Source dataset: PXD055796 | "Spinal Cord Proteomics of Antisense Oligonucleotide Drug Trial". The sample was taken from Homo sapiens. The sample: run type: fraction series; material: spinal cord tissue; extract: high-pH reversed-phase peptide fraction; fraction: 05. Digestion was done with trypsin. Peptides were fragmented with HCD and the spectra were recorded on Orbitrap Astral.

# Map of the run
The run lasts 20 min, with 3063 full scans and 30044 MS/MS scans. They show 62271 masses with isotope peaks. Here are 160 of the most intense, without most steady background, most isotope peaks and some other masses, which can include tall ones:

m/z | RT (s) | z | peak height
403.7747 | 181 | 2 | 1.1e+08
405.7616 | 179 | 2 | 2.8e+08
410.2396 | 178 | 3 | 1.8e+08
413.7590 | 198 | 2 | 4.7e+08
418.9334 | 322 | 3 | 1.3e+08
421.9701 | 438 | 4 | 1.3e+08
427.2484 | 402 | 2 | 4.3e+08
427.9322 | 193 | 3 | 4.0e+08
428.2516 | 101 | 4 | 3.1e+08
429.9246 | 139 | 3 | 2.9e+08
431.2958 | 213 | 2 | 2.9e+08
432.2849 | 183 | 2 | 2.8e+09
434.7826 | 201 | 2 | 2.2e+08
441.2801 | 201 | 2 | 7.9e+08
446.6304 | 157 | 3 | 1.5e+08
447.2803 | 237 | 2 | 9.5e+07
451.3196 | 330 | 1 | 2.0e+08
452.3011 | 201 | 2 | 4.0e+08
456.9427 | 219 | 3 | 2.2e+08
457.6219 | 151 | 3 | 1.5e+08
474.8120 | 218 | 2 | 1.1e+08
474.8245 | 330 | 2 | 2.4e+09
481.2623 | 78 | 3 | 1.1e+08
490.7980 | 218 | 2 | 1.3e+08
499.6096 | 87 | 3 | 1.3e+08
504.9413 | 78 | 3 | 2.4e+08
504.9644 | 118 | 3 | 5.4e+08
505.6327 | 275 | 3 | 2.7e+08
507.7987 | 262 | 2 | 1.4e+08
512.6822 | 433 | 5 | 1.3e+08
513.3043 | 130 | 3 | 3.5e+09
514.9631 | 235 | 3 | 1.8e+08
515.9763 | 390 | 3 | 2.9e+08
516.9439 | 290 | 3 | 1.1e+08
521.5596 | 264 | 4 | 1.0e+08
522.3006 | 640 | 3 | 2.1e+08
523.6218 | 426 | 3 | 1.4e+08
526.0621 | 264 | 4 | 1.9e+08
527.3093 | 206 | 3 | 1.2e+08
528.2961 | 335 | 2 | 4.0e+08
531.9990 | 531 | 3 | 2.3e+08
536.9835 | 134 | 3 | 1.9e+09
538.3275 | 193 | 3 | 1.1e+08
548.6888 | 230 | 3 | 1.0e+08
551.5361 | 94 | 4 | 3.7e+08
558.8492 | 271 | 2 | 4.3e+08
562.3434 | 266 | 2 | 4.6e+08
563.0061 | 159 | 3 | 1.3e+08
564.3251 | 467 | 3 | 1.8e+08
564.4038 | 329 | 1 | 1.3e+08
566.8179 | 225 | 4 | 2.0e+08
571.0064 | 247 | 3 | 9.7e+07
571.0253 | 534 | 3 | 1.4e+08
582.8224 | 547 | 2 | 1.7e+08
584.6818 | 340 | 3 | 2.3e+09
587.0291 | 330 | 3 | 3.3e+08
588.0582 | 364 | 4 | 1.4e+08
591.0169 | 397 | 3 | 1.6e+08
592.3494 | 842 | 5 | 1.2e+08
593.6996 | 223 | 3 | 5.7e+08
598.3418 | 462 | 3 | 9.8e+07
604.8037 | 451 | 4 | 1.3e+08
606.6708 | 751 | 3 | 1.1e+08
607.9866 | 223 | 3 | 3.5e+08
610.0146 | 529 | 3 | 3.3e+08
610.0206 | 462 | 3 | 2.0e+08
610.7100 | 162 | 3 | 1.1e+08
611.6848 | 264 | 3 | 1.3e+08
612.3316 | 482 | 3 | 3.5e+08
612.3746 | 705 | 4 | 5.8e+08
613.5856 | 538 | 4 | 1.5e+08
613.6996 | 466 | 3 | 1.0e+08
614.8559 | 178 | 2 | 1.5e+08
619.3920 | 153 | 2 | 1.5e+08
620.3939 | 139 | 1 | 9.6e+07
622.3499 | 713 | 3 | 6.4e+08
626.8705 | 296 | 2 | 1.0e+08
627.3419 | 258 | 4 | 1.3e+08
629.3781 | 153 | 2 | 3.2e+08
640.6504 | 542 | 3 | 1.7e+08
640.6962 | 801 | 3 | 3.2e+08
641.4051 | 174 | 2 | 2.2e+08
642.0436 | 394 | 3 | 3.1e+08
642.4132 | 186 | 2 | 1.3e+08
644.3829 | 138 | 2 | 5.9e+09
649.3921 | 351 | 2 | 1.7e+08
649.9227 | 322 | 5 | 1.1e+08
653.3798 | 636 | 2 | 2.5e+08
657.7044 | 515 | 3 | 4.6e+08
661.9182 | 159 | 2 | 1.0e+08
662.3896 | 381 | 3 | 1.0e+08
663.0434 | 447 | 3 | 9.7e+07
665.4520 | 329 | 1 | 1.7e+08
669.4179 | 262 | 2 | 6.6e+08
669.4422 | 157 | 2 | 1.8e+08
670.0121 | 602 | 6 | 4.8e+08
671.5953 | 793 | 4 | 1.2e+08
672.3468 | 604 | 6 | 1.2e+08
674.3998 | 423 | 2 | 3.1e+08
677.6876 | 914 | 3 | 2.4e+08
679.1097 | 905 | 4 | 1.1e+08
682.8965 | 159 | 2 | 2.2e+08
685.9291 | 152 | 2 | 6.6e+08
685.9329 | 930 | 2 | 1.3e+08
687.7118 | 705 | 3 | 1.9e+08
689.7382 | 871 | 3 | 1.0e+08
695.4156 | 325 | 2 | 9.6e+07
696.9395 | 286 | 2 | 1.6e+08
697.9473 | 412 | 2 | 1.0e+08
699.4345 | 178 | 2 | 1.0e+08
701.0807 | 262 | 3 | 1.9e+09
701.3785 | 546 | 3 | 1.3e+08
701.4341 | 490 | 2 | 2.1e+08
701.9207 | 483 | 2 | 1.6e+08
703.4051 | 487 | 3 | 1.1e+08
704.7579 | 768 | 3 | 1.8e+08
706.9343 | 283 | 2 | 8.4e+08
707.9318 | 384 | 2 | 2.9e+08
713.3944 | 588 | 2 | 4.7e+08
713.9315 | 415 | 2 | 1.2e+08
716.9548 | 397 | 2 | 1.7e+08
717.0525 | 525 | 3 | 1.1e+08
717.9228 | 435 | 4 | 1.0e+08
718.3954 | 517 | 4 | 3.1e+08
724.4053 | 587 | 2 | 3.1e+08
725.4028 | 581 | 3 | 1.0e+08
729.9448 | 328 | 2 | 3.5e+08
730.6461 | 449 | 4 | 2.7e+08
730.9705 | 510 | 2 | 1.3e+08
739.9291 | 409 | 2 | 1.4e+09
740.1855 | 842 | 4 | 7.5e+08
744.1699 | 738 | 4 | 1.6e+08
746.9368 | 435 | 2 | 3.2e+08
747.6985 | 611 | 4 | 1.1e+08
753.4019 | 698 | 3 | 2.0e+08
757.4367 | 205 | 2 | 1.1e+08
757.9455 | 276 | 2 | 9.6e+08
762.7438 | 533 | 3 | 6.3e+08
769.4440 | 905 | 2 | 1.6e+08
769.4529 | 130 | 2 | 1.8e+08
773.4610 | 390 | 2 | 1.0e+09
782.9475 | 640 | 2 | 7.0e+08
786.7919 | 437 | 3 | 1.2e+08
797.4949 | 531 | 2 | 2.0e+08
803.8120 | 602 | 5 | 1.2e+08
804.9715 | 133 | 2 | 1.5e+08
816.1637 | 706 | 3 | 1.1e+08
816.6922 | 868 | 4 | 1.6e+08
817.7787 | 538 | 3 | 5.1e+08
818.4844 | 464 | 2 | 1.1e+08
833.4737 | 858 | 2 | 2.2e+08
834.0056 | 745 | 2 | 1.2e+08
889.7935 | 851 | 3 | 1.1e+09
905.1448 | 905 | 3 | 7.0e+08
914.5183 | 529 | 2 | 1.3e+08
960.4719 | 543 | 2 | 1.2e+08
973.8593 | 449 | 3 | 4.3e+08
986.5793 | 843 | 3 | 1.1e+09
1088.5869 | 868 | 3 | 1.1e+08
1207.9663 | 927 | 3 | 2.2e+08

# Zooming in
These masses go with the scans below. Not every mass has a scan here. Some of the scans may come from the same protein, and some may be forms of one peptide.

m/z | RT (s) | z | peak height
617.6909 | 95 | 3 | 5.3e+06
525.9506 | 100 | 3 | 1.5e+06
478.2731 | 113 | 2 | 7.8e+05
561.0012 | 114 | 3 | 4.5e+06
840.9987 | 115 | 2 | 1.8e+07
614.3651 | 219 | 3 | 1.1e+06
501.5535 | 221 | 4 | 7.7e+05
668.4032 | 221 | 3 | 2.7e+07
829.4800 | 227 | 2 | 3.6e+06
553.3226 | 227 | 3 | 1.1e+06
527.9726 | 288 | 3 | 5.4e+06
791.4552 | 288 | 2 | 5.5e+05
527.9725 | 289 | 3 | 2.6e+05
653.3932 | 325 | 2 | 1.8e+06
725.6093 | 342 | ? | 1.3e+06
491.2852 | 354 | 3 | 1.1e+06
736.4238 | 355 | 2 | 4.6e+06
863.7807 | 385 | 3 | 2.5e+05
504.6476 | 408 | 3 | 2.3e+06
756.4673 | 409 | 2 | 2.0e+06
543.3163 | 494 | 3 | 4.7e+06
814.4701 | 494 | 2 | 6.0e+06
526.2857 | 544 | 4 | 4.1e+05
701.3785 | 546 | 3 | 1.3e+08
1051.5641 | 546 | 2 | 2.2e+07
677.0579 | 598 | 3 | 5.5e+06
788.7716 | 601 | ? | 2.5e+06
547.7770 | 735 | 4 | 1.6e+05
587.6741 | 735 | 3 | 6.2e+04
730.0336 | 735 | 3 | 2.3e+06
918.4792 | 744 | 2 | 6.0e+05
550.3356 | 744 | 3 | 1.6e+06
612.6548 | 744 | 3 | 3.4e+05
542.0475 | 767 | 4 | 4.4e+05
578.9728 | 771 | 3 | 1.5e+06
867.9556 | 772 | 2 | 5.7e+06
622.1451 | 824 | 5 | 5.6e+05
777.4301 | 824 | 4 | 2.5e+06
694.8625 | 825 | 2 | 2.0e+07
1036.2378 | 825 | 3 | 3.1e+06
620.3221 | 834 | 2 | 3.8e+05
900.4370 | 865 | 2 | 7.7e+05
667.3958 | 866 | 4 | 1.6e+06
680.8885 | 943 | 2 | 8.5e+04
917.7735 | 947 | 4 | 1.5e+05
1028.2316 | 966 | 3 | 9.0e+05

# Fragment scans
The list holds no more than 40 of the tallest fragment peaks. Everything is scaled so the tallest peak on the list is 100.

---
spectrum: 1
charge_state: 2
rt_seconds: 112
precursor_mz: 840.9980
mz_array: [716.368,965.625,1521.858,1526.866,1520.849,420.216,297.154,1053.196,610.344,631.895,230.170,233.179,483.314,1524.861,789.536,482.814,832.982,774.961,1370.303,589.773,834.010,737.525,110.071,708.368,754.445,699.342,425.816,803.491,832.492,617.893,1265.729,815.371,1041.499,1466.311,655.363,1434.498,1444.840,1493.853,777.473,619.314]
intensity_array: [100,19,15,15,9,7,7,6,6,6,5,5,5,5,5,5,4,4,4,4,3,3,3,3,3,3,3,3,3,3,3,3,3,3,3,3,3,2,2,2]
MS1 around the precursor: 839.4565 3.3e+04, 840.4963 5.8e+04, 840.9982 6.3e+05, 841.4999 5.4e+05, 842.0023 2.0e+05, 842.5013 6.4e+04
Proposed peptide: [TMTpro]-K[TMTpro]LDPAQSASR (fairly high)
Identified fragments: 420.22 [y4], 619.31 [y6], 716.37 [y7], 965.63 [b3], 699.34 [y7-NH3], 832.49 [parent-NH3^2+], 297.15 [internal PAQ]

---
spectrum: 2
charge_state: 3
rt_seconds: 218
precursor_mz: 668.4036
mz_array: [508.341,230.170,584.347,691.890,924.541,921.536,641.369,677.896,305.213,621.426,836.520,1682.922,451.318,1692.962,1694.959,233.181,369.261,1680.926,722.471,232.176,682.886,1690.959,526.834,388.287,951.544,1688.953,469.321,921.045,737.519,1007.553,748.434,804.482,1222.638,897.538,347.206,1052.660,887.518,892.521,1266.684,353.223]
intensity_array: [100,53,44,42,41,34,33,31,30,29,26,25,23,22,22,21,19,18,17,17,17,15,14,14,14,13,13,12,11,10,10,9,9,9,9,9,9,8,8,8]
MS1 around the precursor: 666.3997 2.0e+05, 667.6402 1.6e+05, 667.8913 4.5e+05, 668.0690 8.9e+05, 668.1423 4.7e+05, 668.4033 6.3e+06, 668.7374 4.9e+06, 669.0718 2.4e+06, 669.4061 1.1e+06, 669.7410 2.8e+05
Proposed peptide: [TMTpro]-K[TMTpro]LSDDNTIGK[TMTpro] (high)
Identified fragments: 451.32 [y1], 508.34 [y2], 621.43 [y3], 722.47 [y4], 836.52 [y5], 951.54 [y6], 1266.68 [y9], 737.52 [b1], 369.26 [b1^2+], 469.32 [b3^2+], 1052.66 [b4], 526.83 [b4^2+], 584.35 [b5^2+], 641.37 [b6^2+], 691.89 [b7^2+], 748.43 [b8^2+], 353.22 [y4-NH3^2+], 682.89 [b7-H2O^2+], 305.21 [whole tag]

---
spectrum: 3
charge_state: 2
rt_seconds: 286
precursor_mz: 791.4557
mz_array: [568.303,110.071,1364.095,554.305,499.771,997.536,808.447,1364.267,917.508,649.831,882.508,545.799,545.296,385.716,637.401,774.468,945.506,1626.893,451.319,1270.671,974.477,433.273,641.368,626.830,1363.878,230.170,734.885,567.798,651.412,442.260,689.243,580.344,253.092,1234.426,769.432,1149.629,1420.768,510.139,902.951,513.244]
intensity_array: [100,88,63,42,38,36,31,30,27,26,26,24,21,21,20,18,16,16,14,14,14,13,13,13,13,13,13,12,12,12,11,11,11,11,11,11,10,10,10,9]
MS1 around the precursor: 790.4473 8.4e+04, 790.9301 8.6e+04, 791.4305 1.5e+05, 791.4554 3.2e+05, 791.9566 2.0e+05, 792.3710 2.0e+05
Proposed peptide: [TMTpro]-QFVEHWK[TMTpro] (fairly high)
Identified fragments: 451.32 [y1], 637.40 [y2], 774.47 [y3], 1149.63 [y6], 433.27 [b1], 580.34 [b2], 808.45 [b4], 945.51 [b5], 651.41 [a3], 513.24 [internal FVEH], 110.07 [imm(H)]

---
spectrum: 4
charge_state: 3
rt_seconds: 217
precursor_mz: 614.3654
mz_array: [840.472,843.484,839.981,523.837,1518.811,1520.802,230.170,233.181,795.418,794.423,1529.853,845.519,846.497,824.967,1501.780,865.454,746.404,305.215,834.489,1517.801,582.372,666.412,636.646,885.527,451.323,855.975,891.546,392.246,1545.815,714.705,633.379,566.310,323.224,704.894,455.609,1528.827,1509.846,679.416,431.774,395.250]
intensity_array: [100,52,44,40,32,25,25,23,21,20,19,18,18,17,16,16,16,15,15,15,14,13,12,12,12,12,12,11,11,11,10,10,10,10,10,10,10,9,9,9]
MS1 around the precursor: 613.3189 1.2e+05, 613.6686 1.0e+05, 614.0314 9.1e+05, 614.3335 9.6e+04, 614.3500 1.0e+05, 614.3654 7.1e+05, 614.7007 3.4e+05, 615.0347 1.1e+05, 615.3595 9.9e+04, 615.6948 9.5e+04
Proposed peptide: [TMTpro]-SSSLDALGPTRK[TMTpro] as its M+1 isotope (high)
Identified fragments: 451.32 [y1], 431.77 [y5^2+], 523.84 [y7^2+], 392.25 [b1], 566.31 [b3], 794.42 [b5], 865.45 [b6], 845.52 [y5-NH3], 305.22 [whole tag]

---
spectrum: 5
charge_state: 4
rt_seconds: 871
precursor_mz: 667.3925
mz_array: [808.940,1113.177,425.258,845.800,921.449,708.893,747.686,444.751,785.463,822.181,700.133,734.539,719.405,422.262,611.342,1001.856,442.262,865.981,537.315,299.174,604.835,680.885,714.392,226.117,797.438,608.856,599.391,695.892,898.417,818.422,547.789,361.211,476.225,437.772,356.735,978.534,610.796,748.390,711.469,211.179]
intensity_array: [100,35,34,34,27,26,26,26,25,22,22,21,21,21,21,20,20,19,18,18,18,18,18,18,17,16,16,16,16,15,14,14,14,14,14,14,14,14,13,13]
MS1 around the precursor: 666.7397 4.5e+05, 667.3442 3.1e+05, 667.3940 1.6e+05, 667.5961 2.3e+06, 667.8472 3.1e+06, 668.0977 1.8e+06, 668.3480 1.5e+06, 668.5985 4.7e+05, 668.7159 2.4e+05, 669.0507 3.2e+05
Proposed peptide: [TMTpro]-RELGLAESDIIDIPQLFK[TMTpro] as its M+1 isotope (low)
Identified fragments: 711.47 [y3], 537.32 [b7^2+], 808.94 [b12^2+]

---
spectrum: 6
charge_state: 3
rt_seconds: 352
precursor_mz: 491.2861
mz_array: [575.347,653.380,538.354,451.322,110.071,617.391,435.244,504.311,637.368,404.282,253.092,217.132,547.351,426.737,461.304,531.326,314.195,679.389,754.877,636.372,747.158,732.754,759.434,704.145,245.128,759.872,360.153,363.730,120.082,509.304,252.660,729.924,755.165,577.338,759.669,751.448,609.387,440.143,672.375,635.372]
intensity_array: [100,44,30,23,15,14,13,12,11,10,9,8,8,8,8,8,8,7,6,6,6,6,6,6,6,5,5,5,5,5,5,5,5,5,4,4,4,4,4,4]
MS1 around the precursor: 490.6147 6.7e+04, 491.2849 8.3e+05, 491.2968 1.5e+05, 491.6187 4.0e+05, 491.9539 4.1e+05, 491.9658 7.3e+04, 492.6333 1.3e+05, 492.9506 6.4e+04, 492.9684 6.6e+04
Proposed peptide: [TMTpro]-VGNPFDSK[TMTpro] (high)
Identified fragments: 451.32 [y1], 538.35 [y2], 653.38 [y3], 404.28 [b1], 461.30 [b2], 575.35 [b3], 635.37 [y3-H2O], 547.35 [a3], 217.13 [internal PF-CO], 245.13 [internal PF], 360.15 [internal PFD], 120.08 [imm(F)]

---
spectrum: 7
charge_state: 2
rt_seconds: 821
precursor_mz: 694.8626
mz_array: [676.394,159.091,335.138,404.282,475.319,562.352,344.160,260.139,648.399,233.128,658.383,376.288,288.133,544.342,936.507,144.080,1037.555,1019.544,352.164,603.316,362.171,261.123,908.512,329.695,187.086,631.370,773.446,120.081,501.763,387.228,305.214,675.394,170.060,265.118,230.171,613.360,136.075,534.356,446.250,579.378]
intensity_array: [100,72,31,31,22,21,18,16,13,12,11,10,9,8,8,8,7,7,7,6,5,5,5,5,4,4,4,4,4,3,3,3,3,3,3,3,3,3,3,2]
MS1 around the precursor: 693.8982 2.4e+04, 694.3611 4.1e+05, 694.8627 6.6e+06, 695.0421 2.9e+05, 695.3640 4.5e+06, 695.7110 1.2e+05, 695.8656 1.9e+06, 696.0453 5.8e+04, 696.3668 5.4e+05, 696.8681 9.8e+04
Proposed peptide: [TMTpro]-VASNPYTWF (high)
Identified fragments: 352.16 [y2], 404.28 [b1], 475.32 [b2], 562.35 [b3], 676.39 [b4], 773.45 [b5], 936.51 [b6], 1037.56 [b7], 544.34 [b3-H2O], 658.38 [b4-H2O], 1019.54 [b7-H2O], 376.29 [a1], 534.36 [a3], 648.40 [a4], 908.51 [a6], 233.13 [internal PY-CO], 260.14 [internal TW-CO], 261.12 [internal PY], 265.12 [internal YT], 288.13 [internal TW], 344.16 [internal PYT-H2O], 362.17 [internal PYT], 120.08 [imm(F)], 136.08 [imm(Y)], 159.09 [imm(W)], 305.21 [whole tag]

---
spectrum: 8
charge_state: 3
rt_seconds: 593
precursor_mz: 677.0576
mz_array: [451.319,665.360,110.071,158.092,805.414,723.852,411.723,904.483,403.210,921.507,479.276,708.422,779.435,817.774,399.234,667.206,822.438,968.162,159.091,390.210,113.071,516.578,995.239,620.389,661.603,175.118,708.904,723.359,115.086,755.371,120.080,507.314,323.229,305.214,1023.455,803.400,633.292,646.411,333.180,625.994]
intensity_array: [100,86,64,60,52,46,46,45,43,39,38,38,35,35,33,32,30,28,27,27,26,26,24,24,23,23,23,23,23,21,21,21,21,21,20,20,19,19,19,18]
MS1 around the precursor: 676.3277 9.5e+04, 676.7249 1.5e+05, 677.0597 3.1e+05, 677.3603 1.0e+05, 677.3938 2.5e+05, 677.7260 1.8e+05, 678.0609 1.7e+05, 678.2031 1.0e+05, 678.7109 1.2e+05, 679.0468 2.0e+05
Proposed peptide: not identified

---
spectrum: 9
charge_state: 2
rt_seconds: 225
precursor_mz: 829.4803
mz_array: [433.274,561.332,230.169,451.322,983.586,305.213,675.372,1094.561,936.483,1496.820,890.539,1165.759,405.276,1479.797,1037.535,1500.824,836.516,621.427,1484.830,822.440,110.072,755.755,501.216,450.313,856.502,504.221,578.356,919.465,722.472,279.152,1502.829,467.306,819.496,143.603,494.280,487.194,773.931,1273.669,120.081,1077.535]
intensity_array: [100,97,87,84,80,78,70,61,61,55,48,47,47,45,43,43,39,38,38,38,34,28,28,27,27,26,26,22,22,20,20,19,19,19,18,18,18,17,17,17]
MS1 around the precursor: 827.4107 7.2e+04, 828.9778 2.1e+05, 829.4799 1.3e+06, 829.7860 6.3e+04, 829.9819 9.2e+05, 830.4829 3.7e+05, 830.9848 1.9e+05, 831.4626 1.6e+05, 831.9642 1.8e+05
Proposed peptide: [TMTpro]-QQNFNTGIK[TMTpro] (high)
Identified fragments: 451.32 [y1], 621.43 [y3], 722.47 [y4], 836.52 [y5], 983.59 [y6], 433.27 [b1], 561.33 [b2], 675.37 [b3], 822.44 [b4], 936.48 [b5], 1037.54 [b6], 1094.56 [b7], 819.50 [y5-NH3], 919.47 [b5-NH3], 1077.54 [b7-NH3], 405.28 [a1], 504.22 [internal QNFN], 120.08 [imm(F)], 305.21 [whole tag]

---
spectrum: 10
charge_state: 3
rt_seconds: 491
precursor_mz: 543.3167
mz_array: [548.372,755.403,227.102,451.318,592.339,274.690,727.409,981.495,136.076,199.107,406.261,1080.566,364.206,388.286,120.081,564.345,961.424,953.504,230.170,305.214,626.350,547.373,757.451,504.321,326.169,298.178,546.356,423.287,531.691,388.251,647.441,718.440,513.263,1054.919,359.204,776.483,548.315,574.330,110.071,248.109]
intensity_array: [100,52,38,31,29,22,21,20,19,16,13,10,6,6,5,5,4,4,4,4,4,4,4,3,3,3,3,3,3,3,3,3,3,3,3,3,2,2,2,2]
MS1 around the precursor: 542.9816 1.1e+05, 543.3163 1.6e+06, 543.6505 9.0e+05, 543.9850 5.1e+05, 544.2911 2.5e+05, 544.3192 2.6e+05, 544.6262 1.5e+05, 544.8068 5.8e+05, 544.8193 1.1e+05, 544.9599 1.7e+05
Proposed peptide: [TMTpro]-TWYPEVPK[TMTpro] (high)
Identified fragments: 451.32 [y1], 548.37 [y2], 274.69 [y2^2+], 647.44 [y3], 776.48 [y4], 406.26 [b1], 592.34 [b2], 755.40 [b3], 981.50 [b5], 1080.57 [b6], 574.33 [b2-H2O], 564.35 [a2], 727.41 [a3], 953.50 [a5], 199.11 [internal PE-CO], 227.10 [internal PE], 326.17 [internal PEV], 136.08 [imm(Y)], 305.21 [whole tag]

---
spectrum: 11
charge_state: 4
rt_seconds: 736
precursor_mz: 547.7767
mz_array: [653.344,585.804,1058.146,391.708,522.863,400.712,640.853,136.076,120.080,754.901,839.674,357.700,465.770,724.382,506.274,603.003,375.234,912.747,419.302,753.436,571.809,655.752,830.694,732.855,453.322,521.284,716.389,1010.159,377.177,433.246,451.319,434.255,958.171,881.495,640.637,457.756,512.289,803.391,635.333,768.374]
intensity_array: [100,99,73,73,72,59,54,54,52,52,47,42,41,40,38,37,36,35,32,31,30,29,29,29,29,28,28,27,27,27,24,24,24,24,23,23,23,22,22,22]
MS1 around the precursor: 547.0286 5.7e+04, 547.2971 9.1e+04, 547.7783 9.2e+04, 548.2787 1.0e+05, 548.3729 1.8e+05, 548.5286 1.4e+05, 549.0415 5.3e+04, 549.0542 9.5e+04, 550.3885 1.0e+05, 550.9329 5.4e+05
Proposed peptide: [TMTpro]-DGHVSLQEYMAFMISR (fairly high)
Identified fragments: 375.23 [y3], 506.27 [y4], 653.34 [y5], 724.38 [y6], 400.71 [b5^2+], 521.28 [b7^2+], 585.80 [b8^2+], 732.86 [b10^2+], 768.37 [b11^2+], 635.33 [y5-H2O], 391.71 [b5-H2O^2+], 120.08 [imm(F)], 136.08 [imm(Y)]

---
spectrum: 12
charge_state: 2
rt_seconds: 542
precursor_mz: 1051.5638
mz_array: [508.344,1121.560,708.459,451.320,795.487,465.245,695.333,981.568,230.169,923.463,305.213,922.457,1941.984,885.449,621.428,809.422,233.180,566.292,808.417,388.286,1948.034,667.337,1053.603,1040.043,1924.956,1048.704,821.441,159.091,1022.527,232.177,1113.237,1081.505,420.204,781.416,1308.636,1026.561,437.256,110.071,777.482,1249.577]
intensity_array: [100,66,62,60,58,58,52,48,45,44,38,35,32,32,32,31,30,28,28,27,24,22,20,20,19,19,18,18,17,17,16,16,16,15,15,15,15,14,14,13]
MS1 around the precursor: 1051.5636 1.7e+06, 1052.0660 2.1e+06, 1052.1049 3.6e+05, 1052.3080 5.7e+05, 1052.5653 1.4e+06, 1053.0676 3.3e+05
Proposed peptide: [TMTpro]-C[Carbamidomethyl]TELNQAWSSLGK[TMTpro] (high)
Identified fragments: 451.32 [y1], 508.34 [y2], 621.43 [y3], 708.46 [y4], 795.49 [y5], 981.57 [y6], 465.25 [b1], 566.29 [b2], 695.33 [b3], 808.42 [b4], 922.46 [b5], 1121.56 [b7], 777.48 [y5-H2O], 437.26 [a1], 667.34 [a3], 159.09 [imm(W)], 305.21 [whole tag]

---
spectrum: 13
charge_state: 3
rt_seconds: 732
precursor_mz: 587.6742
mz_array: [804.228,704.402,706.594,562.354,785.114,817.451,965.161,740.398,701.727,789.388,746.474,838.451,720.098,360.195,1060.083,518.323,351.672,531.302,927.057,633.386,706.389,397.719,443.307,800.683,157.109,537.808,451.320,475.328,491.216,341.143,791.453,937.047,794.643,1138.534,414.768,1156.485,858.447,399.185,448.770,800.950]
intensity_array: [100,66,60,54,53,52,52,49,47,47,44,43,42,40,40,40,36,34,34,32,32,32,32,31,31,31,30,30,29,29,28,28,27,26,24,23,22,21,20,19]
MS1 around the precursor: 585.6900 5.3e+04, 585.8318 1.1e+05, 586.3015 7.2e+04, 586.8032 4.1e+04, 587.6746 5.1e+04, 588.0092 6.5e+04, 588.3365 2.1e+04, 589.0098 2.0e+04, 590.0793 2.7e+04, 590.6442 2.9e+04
Proposed peptide: [TMTpro]-GISALLLSPDVTDR (fairly high)
Identified fragments: 351.67 [y6^2+], 789.39 [y7], 475.33 [b2], 562.35 [b3], 633.39 [b4], 746.47 [b5], 157.11 [y1-H2O]

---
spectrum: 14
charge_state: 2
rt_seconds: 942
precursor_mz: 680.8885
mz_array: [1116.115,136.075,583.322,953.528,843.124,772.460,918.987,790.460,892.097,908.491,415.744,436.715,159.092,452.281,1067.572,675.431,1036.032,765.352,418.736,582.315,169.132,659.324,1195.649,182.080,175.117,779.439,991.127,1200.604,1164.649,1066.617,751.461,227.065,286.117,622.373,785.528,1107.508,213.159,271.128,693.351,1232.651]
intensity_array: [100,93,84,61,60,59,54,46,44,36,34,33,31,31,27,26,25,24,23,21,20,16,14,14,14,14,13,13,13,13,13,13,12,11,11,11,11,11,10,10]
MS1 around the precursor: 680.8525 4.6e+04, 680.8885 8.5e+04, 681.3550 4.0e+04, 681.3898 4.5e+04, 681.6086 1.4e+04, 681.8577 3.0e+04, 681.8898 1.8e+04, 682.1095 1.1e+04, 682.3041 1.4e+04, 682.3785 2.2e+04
Proposed peptide: [TMTpro]-LGDLSYLIY (high)
Identified fragments: 182.08 [y1], 790.46 [b5], 953.53 [b6], 1066.62 [b7], 772.46 [b5-H2O], 136.08 [imm(Y)]

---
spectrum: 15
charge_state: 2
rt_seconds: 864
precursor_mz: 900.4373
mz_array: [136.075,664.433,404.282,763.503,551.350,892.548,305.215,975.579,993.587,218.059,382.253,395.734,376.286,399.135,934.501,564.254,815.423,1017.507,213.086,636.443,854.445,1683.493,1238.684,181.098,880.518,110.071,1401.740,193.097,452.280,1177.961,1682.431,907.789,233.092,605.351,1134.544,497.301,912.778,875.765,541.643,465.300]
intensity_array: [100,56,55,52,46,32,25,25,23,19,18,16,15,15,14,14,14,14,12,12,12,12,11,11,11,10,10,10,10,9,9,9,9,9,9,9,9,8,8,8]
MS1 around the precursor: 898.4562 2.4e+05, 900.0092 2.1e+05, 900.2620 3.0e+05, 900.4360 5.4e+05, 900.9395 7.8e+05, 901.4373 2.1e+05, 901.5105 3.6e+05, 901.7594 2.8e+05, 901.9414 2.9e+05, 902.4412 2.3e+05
Proposed peptide: [TMTpro]-VFIVETMGGYC[Carbamidomethyl]GY (high)
Identified fragments: 399.14 [y3], 404.28 [b1], 551.35 [b2], 664.43 [b3], 763.50 [b4], 892.55 [b5], 993.59 [b6], 1238.68 [b9], 1401.74 [b10], 975.58 [b6-H2O], 376.29 [a1], 636.44 [a3], 218.06 [internal C[Carbamidomethyl]G], 136.08 [imm(Y)], 305.22 [whole tag]

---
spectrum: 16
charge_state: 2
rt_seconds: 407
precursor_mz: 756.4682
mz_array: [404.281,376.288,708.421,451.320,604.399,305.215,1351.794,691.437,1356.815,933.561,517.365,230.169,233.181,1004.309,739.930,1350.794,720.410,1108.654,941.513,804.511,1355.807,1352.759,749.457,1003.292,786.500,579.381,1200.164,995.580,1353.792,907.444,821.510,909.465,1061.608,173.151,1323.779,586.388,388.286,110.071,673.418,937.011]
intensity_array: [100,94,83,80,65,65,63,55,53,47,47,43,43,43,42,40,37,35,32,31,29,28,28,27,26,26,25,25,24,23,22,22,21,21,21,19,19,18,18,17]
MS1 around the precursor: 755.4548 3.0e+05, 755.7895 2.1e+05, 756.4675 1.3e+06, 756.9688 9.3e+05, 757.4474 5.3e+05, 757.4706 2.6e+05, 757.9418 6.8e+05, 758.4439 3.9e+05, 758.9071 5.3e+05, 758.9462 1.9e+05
Proposed peptide: [TMTpro]-VISSIEQK[TMTpro] (fairly high); else [TMTpro]-VLSSIEQK[TMTpro] (very low)
The I/L forms fit the peaks equally well.
Identified fragments, assuming the first: 451.32 [y1], 579.38 [y2], 708.42 [y3], 821.51 [y4], 995.58 [y6], 1108.65 [y7], 404.28 [b1], 517.37 [b2], 604.40 [b3], 691.44 [b4], 804.51 [b5], 933.56 [b6], 1061.61 [b7], 586.39 [b3-H2O], 673.42 [b4-H2O], 786.50 [b5-H2O], 376.29 [a1], 305.22 [whole tag]

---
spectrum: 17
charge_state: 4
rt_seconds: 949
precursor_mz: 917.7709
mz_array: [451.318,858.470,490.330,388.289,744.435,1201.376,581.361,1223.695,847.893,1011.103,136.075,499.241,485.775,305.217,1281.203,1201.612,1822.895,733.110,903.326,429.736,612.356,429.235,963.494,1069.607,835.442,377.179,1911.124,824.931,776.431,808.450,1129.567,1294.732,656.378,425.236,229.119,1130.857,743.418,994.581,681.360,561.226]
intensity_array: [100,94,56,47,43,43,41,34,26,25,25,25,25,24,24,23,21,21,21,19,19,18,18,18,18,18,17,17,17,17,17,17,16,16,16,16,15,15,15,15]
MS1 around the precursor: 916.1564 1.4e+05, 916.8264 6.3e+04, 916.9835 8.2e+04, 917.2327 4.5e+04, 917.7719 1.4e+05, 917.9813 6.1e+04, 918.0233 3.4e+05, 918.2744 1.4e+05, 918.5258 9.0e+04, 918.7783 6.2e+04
Proposed peptide: [TMTpro]-LYYNLDDIAYVGK[TMTpro]PLVDIETEALK[TMTpro] (fairly high)
Identified fragments: 451.32 [y1], 994.58 [y6], 1011.10 [y13^2+], 581.36 [b2], 744.44 [b3], 858.47 [b4], 1201.61 [b7], 1223.70 [b16^2+], 1281.20 [b17^2+], 425.24 [internal PLVD], 136.08 [imm(Y)]

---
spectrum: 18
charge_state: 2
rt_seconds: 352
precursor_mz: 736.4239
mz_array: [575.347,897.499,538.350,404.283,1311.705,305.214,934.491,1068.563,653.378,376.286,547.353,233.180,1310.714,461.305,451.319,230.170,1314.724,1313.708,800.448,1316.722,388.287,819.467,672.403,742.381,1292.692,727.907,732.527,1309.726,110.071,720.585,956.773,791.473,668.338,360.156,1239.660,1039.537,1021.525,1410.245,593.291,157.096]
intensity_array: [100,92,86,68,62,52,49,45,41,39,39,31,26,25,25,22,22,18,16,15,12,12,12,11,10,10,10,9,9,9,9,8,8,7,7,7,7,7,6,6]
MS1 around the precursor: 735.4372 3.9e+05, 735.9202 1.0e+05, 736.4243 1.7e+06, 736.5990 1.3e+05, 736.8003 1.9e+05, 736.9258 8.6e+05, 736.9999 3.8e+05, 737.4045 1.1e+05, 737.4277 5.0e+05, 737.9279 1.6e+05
Same neutral mass as scan 6, at another charge and at about the same time. Recurring here: that scan's b1, b2, b3, y1, y2 and y3.
Proposed peptide: [TMTpro]-VGNPFDSK[TMTpro] (high)
Identified fragments: 451.32 [y1], 538.35 [y2], 653.38 [y3], 800.45 [y4], 897.50 [y5], 1068.56 [y7], 404.28 [b1], 461.31 [b2], 575.35 [b3], 672.40 [b4], 819.47 [b5], 934.49 [b6], 1021.53 [b7], 376.29 [a1], 547.35 [a3], 791.47 [a5], 727.91 [parent-NH3^2+], 360.16 [internal PFD], 305.21 [whole tag]

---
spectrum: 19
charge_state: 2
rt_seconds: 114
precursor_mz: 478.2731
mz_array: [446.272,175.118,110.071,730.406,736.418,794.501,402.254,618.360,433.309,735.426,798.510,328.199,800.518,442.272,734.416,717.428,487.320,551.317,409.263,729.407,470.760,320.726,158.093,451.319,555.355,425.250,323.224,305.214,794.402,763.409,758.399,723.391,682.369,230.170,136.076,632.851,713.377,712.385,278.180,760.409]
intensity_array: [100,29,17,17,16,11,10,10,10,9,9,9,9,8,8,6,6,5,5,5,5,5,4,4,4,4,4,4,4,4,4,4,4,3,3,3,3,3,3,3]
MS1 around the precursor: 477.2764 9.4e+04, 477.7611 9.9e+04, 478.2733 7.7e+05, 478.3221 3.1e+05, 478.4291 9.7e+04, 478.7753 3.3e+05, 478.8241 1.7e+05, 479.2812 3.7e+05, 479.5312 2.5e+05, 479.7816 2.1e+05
Proposed peptide: [Acetyl]-MNILAPVR (low)
Identified fragments: 175.12 [y1], 442.27 [y4], 555.36 [y5], 278.18 [y5^2+], 682.37 [b6], 158.09 [y1-NH3], 425.25 [y4-NH3], 763.41 [b7-H2O]

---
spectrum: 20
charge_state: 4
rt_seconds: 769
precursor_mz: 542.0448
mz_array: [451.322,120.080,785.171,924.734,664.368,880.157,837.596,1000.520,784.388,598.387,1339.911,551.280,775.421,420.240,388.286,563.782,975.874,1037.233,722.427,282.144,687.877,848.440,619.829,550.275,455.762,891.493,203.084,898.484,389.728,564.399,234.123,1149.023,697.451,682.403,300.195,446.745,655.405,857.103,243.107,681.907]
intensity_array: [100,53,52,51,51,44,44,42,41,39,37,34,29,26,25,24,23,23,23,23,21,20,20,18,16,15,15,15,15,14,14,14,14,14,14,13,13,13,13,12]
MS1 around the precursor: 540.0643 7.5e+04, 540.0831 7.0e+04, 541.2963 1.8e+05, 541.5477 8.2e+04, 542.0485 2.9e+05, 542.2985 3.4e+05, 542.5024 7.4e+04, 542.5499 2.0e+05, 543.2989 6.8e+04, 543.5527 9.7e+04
Proposed peptide: [TMTpro]-DMILNFAEQNSFK[TMTpro] (high)
Identified fragments: 451.32 [y1], 598.39 [y2], 420.24 [b1], 551.28 [b2], 664.37 [b3], 891.49 [b5], 120.08 [imm(F)]

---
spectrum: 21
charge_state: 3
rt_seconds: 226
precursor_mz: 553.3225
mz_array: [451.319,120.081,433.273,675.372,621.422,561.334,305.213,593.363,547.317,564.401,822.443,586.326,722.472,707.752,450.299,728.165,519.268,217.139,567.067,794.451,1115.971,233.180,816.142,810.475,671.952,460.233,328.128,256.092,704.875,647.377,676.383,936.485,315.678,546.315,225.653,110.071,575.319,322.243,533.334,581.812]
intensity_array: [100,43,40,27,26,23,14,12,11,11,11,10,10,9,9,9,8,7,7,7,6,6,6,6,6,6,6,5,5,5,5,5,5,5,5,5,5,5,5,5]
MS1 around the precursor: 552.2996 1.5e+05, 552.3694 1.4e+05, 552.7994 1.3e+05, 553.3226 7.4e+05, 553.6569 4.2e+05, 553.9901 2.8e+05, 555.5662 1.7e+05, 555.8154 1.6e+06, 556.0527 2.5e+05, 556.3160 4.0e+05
Same neutral mass as scan 9, at another charge and at about the same time. Shared peaks include scan 9's b1, b2, b3, b4, b5, y1, y3 and y4.
Proposed peptide: [TMTpro]-QQNFNTGIK[TMTpro] (high)
Identified fragments: 451.32 [y1], 564.40 [y2], 621.42 [y3], 722.47 [y4], 433.27 [b1], 561.33 [b2], 675.37 [b3], 822.44 [b4], 936.49 [b5], 533.33 [a2], 647.38 [a3], 794.45 [a4], 547.32 [parent-H2O^3+], 120.08 [imm(F)], 305.21 [whole tag]

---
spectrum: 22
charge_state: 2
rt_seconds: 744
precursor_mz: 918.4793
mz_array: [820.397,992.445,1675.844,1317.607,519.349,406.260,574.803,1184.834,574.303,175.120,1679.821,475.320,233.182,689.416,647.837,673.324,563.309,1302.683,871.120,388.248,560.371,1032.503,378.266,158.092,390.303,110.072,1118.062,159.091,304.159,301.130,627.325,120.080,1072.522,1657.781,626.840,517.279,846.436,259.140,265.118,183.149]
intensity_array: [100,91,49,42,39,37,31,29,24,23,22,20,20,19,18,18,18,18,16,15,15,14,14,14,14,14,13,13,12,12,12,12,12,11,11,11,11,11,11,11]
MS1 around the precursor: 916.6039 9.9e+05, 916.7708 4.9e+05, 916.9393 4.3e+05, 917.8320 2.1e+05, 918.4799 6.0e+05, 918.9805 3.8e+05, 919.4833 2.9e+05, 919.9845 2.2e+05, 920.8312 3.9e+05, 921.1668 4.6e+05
Proposed peptide: [TMTpro]-TIPIDGDFFSYTR (high)
Identified fragments: 175.12 [y1], 673.32 [y5], 820.40 [y6], 992.45 [y8], 1317.61 [y11], 406.26 [b1], 519.35 [b2], 158.09 [y1-NH3], 259.14 [y2-NH3], 378.27 [a1], 265.12 [internal YT], 120.08 [imm(F)]

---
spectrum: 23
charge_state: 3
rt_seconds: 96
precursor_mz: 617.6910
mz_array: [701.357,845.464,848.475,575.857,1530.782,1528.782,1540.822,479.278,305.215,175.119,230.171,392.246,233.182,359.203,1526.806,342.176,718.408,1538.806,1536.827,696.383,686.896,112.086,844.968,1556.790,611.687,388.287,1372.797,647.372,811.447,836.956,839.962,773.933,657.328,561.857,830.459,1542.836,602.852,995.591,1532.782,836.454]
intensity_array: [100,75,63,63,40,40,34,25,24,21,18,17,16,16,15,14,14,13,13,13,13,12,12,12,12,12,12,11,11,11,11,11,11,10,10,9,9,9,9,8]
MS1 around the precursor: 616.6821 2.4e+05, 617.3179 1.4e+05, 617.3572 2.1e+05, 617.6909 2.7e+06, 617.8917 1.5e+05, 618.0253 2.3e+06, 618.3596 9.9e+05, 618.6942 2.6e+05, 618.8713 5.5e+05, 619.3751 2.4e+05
Proposed peptide: [TMTpro]-SSPAAK[TMTpro]PGSTPSR (high)
Identified fragments: 175.12 [y1], 359.20 [y3], 701.36 [y7], 602.85 [y9^2+], 1372.80 [y11], 686.90 [y11^2+], 392.25 [b1], 479.28 [b2], 647.37 [b4], 718.41 [b5], 575.86 [b6^2+], 342.18 [y3-NH3], 830.46 [b12-NH3^2+], 611.69 [parent-H2O^3+], 112.09 [imm(R-NH3)], 305.22 [whole tag]

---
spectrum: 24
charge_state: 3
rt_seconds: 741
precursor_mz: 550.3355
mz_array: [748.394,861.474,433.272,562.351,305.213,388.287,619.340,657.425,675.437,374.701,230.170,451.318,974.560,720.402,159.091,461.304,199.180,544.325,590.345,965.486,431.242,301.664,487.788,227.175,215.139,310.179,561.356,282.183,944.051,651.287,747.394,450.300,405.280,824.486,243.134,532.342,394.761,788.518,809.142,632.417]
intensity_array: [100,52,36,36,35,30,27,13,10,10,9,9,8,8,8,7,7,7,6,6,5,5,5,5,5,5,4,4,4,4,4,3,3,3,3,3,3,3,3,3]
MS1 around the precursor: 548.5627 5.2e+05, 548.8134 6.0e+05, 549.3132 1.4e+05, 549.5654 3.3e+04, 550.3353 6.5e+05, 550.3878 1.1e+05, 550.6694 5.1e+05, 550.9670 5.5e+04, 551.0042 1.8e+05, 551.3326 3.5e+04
Proposed peptide: [TMTpro]-QWELLLE[Dehydrated]K[TMTpro] (fairly high)
Identified fragments: 451.32 [y1], 562.35 [y2], 675.44 [y3], 788.52 [y4], 394.76 [y4^2+], 433.27 [b1], 748.39 [b3], 861.47 [b4], 974.56 [b5], 657.43 [y3-H2O], 405.28 [a1], 720.40 [a3], 544.33 [parent-H2O^3+], 199.18 [internal LL-CO], 215.14 [internal EL-CO], 227.18 [internal LL], 243.13 [internal EL], 159.09 [imm(W)], 305.21 [whole tag]

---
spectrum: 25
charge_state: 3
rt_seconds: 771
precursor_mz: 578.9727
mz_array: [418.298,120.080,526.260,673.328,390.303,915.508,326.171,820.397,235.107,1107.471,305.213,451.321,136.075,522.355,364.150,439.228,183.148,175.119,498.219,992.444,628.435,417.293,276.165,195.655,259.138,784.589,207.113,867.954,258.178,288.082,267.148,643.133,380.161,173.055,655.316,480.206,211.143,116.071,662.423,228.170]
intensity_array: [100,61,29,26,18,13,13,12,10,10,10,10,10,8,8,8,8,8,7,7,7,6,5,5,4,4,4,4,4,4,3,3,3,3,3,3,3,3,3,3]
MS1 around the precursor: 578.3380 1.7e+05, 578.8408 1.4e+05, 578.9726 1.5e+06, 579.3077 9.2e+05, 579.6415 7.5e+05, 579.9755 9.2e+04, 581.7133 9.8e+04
Compared with scan 22, the neutral mass is about 101.05 Da lighter. Shared peaks include scan 22's y1, y5, y6 and y8. Moved by the same mass: scan 22's b2 to 418.30 (b1 here).
Proposed peptide: [TMTpro]-IPIDGDFFSYTR (high)
Identified fragments: 175.12 [y1], 276.17 [y2], 439.23 [y3], 526.26 [y4], 673.33 [y5], 820.40 [y6], 992.44 [y8], 1107.47 [y9], 418.30 [b1], 628.44 [b3], 915.51 [b6], 259.14 [y2-NH3], 655.32 [y5-H2O], 390.30 [a1], 867.95 [parent^2+], 173.06 [internal DG], 183.15 [internal PI-CO], 207.11 [internal FS-CO], 211.14 [internal PI], 235.11 [internal FS], 288.08 [internal DGD], 326.17 [internal PID], 498.22 [internal PIDGD], 120.08 [imm(F)], 136.08 [imm(Y)], 305.21 [whole tag]

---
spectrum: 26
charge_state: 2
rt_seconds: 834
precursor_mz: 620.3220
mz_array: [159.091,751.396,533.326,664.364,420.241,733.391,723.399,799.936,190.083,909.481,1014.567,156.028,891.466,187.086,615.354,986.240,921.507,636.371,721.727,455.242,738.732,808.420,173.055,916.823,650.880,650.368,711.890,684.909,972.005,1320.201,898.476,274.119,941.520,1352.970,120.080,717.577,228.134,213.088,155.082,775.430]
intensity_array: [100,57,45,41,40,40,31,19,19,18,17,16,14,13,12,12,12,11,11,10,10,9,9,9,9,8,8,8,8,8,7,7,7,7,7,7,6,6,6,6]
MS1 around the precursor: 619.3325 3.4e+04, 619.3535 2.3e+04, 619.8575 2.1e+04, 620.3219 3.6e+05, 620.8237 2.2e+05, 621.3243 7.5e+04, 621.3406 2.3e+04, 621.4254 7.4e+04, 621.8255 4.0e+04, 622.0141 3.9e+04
Proposed peptide: [TMTpro]-DLMSWING (fairly high)
Identified fragments: 190.08 [y2], 420.24 [b1], 533.33 [b2], 664.36 [b3], 751.40 [b4], 173.06 [y2-NH3], 733.39 [b4-H2O], 636.37 [a3], 723.40 [a4], 228.13 [internal IN], 274.12 [internal SW], 159.09 [imm(W)]

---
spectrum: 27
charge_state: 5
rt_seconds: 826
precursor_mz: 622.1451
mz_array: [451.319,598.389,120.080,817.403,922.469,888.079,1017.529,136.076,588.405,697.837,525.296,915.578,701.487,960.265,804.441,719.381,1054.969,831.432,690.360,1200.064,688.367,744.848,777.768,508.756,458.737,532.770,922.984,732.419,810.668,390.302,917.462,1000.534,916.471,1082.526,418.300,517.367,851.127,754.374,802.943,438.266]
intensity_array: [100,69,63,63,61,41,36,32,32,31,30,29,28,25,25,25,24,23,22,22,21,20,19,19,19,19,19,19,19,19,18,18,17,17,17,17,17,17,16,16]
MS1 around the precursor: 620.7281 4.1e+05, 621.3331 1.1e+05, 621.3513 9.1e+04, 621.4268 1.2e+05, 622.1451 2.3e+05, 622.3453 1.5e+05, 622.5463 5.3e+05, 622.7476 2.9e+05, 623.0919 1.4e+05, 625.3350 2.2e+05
Proposed peptide: [TMTpro]-GYYEVTPPTLVQTQVEGGATLFK[TMTpro] (fairly high)
Identified fragments: 451.32 [y1], 598.39 [y2], 525.30 [b2], 688.37 [b3], 817.40 [b4], 916.47 [b5], 1017.53 [b6], 120.08 [imm(F)], 136.08 [imm(Y)]

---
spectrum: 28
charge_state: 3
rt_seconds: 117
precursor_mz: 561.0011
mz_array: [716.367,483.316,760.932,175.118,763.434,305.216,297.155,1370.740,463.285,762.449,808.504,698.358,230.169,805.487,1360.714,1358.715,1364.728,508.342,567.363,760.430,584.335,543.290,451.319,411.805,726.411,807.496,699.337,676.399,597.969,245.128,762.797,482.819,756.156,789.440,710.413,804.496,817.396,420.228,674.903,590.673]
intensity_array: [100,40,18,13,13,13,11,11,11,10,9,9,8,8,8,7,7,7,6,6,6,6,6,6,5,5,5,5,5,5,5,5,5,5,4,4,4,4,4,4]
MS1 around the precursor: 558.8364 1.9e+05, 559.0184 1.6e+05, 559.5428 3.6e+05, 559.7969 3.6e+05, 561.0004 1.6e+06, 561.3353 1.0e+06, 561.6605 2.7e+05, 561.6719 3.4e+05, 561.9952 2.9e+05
Proposed peptide: [TMTpro]-K[TMTpro]LDPAQSASR (high)
Identified fragments: 175.12 [y1], 420.23 [y4], 716.37 [y7], 483.32 [b3^2+], 567.36 [b5^2+], 674.90 [b7^2+], 710.41 [b8^2+], 245.13 [y2-NH3], 698.36 [y7-H2O], 699.34 [y7-NH3], 297.16 [internal PAQ], 305.22 [whole tag]

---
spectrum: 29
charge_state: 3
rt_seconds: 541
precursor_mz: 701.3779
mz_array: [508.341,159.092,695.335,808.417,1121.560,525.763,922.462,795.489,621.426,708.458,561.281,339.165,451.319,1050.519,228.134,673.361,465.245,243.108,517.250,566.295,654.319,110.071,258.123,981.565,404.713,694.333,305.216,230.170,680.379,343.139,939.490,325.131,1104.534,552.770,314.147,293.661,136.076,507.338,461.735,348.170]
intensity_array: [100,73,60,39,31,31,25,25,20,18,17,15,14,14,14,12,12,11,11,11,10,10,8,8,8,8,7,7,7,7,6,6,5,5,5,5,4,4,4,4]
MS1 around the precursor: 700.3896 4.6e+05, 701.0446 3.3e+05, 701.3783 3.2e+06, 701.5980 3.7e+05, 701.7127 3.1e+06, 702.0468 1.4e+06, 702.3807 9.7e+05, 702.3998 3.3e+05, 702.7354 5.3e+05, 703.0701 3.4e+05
The same neutral mass as scan 12, at another charge and at about the same time. The peaks in common include scan 12's b5, b7, y1, y2, y3, y4, y5 and y6.
Proposed peptide: [TMTpro]-C[Carbamidomethyl]TELNQAWSSLGK[TMTpro] (high)
Identified fragments: 451.32 [y1], 508.34 [y2], 621.43 [y3], 708.46 [y4], 795.49 [y5], 981.57 [y6], 465.25 [b1], 566.30 [b2], 695.34 [b3], 808.42 [b4], 922.46 [b5], 1050.52 [b6], 1121.56 [b7], 1104.53 [b7-NH3], 228.13 [internal LN], 243.11 [internal NQ], 258.12 [internal AW], 314.15 [internal NQA], 159.09 [imm(W)], 305.22 [whole tag]

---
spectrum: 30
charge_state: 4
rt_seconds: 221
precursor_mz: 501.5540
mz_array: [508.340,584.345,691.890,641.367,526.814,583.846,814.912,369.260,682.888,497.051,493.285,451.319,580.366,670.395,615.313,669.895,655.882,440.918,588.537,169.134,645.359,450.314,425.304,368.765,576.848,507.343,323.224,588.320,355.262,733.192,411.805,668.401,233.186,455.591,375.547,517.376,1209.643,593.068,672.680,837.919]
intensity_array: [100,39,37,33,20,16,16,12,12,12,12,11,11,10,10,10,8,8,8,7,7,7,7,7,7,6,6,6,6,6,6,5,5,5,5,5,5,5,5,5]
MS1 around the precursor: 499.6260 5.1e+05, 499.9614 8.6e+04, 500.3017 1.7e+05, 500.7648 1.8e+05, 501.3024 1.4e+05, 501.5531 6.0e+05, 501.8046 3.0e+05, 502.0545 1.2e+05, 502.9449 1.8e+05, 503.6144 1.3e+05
The same neutral mass as scan 2, in a different charge state and at about the same time. The peaks in common include that scan's b1^2+, b5^2+, b6^2+, b7^2+, y1 and y2.
Proposed peptide: [TMTpro]-K[TMTpro]LSDDNTIGK[TMTpro] (high)
Identified fragments: 451.32 [y1], 508.34 [y2], 369.26 [b1^2+], 584.35 [b5^2+], 641.37 [b6^2+], 691.89 [b7^2+], 682.89 [b7-H2O^2+], 497.05 [parent-H2O^4+], 668.40 [parent^3+]

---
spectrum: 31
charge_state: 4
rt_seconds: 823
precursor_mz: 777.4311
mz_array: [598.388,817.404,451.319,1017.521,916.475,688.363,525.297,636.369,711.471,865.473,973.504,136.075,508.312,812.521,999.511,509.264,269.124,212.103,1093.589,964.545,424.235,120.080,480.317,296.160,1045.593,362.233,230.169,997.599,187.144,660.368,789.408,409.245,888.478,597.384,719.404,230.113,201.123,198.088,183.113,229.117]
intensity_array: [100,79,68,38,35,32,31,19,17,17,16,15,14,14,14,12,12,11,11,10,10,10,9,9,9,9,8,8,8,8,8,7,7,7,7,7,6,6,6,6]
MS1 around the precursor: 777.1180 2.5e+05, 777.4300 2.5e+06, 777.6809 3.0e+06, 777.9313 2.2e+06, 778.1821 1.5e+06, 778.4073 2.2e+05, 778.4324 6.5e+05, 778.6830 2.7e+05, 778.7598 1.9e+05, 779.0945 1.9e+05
Same neutral mass as scan 27, at another charge and at about the same time. Recurring here: that scan's b2, b3, b4, b5, b6, y1 and y2.
Proposed peptide: [TMTpro]-GYYEVTPPTLVQTQVEGGATLFK[TMTpro] (high)
Identified fragments: 451.32 [y1], 598.39 [y2], 711.47 [y3], 812.52 [y4], 997.60 [y7], 1045.59 [y17^2+], 362.23 [b1], 525.30 [b2], 688.36 [b3], 817.40 [b4], 916.48 [b5], 1017.52 [b6], 719.40 [y11-NH3^2+], 999.51 [b6-H2O], 660.37 [a3], 789.41 [a4], 888.48 [a5], 183.11 [internal VT-H2O], 201.12 [internal VT], 212.10 [internal QT-H2O], 229.12 [internal EV], 230.11 [internal QT], 296.16 [internal TPP], 409.25 [internal PPTL], 508.31 [internal PPTLV], 636.37 [internal PPTLVQ], 120.08 [imm(F)], 136.08 [imm(Y)]

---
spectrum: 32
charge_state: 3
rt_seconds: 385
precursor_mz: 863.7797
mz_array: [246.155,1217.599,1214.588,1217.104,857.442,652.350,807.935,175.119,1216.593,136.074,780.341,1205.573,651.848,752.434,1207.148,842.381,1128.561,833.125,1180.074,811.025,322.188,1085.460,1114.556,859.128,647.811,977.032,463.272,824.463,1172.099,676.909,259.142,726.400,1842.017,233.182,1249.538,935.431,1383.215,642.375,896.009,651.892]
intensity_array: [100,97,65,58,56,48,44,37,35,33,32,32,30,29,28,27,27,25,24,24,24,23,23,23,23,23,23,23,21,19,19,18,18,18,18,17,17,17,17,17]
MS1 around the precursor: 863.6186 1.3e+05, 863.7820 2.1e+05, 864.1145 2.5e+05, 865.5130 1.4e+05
Proposed peptide: [TMTpro]-LQGLRPVGSGAYGSVC[Carbamidomethyl]SAYDAR as its M+1 isotope (low)
Identified fragments: 175.12 [y1], 246.16 [y2], 1085.46 [y10], 752.43 [b12^2+], 824.46 [b14^2+], 1114.56 [b19^2+], 1172.10 [b20^2+], 857.44 [parent-H2O^3+], 136.07 [imm(Y)]

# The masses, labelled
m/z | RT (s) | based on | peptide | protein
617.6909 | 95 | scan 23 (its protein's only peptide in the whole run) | [TMTpro]-SSPAAK[TMTpro]PGSTPSR | MAPRE2 (rests on one peptide)
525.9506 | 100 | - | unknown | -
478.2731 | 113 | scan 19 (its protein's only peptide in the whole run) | [Acetyl]-MNILAPVR (uncertain) | RAB34, if the peptide is right (rests on one peptide)
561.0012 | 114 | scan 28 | [TMTpro]-K[TMTpro]LDPAQSASR | SPTAN1
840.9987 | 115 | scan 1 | [TMTpro]-K[TMTpro]LDPAQSASR | SPTAN1
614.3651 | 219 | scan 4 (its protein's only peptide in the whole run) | [TMTpro]-SSSLDALGPTRK[TMTpro] as its M+1 isotope | C1orf198 (rests on one peptide)
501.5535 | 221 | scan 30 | [TMTpro]-K[TMTpro]LSDDNTIGK[TMTpro] | SPTAN1
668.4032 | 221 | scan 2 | [TMTpro]-K[TMTpro]LSDDNTIGK[TMTpro] | SPTAN1
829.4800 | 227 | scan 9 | [TMTpro]-QQNFNTGIK[TMTpro] | SPTAN1
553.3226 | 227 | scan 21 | [TMTpro]-QQNFNTGIK[TMTpro] | SPTAN1
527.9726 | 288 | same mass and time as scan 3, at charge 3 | [TMTpro]-QFVEHWK[TMTpro] | SPTAN1
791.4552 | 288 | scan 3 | [TMTpro]-QFVEHWK[TMTpro] | SPTAN1
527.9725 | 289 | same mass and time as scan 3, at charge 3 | [TMTpro]-QFVEHWK[TMTpro] | SPTAN1
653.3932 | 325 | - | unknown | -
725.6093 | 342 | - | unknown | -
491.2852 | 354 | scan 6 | [TMTpro]-VGNPFDSK[TMTpro] | ALDH2
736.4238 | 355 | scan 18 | [TMTpro]-VGNPFDSK[TMTpro] | ALDH2
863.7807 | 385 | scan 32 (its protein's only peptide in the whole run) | [TMTpro]-LQGLRPVGSGAYGSVC[Carbamidomethyl]SAYDAR as its M+1 isotope (uncertain) | MAPK11, if the peptide is right (rests on one peptide)
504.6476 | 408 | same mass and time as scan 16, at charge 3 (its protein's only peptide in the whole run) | [TMTpro]-VISSIEQK[TMTpro] | YWHAB (or a close relative) (rests on one peptide)
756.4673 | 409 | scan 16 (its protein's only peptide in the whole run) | [TMTpro]-VISSIEQK[TMTpro] | YWHAB (or a close relative) (rests on one peptide)
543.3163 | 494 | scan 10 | [TMTpro]-TWYPEVPK[TMTpro] | C4BPA
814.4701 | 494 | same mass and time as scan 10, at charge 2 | [TMTpro]-TWYPEVPK[TMTpro] | C4BPA
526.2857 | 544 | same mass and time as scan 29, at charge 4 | [TMTpro]-C[Carbamidomethyl]TELNQAWSSLGK[TMTpro] | SPTAN1
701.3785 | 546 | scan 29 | [TMTpro]-C[Carbamidomethyl]TELNQAWSSLGK[TMTpro] | SPTAN1
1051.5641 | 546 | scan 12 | [TMTpro]-C[Carbamidomethyl]TELNQAWSSLGK[TMTpro] | SPTAN1
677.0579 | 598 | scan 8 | unknown | -
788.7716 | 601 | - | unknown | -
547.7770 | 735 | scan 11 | [TMTpro]-DGHVSLQEYMAFMISR | SPTAN1
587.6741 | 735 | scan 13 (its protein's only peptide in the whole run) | [TMTpro]-GISALLLSPDVTDR | SLC8A3 (rests on one peptide)
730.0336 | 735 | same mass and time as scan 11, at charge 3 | [TMTpro]-DGHVSLQEYMAFMISR | SPTAN1
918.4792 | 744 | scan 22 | [TMTpro]-TIPIDGDFFSYTR | ALDH2
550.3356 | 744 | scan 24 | [TMTpro]-QWELLLE[Dehydrated]K[TMTpro] | SPTAN1
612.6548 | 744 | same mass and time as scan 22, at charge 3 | [TMTpro]-TIPIDGDFFSYTR | ALDH2
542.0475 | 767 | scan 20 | [TMTpro]-DMILNFAEQNSFK[TMTpro] | PFKFB2
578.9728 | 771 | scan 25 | [TMTpro]-IPIDGDFFSYTR | ALDH2
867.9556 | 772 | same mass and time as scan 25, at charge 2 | [TMTpro]-IPIDGDFFSYTR | ALDH2
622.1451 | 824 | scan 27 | [TMTpro]-GYYEVTPPTLVQTQVEGGATLFK[TMTpro] | NARS1
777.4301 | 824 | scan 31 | [TMTpro]-GYYEVTPPTLVQTQVEGGATLFK[TMTpro] | NARS1
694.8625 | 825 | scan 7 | [TMTpro]-VASNPYTWF | SPTAN1
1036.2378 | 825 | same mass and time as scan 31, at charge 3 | [TMTpro]-GYYEVTPPTLVQTQVEGGATLFK[TMTpro] | NARS1
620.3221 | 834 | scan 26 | [TMTpro]-DLMSWING | SPTAN1
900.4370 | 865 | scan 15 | [TMTpro]-VFIVETMGGYC[Carbamidomethyl]GY | PFKL
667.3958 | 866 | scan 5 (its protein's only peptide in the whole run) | [TMTpro]-RELGLAESDIIDIPQLFK[TMTpro] as its M+1 isotope (only a guess) | PADI4, if the peptide is right (rests on one peptide)
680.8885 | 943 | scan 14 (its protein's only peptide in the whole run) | [TMTpro]-LGDLSYLIY | STAT5A (rests on one peptide)
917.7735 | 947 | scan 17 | [TMTpro]-LYYNLDDIAYVGK[TMTpro]PLVDIETEALK[TMTpro] | DBT
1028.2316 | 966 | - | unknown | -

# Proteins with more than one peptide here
- Scans 1, 2, 3, 7, 9, 11, 12, 21, 24, 26, 28, 29 and 30: 9 peptides of Spectrin alpha chain, non-erythrocytic 1 (SPTAN1, Q13813). These scans cover residues 130-137, 1023-1032, 1314-1326, 1350-1357, 1660-1668, 1829-1838, 1847-1853, 2162-2170 and 2383-2398 of its 2472 residues.
- Scans 6, 18, 22 and 25: 3 peptides of Aldehyde dehydrogenase, mitochondrial (ALDH2, P05091). These scans cover residues 160-172 and 348-355 of its 517 residues.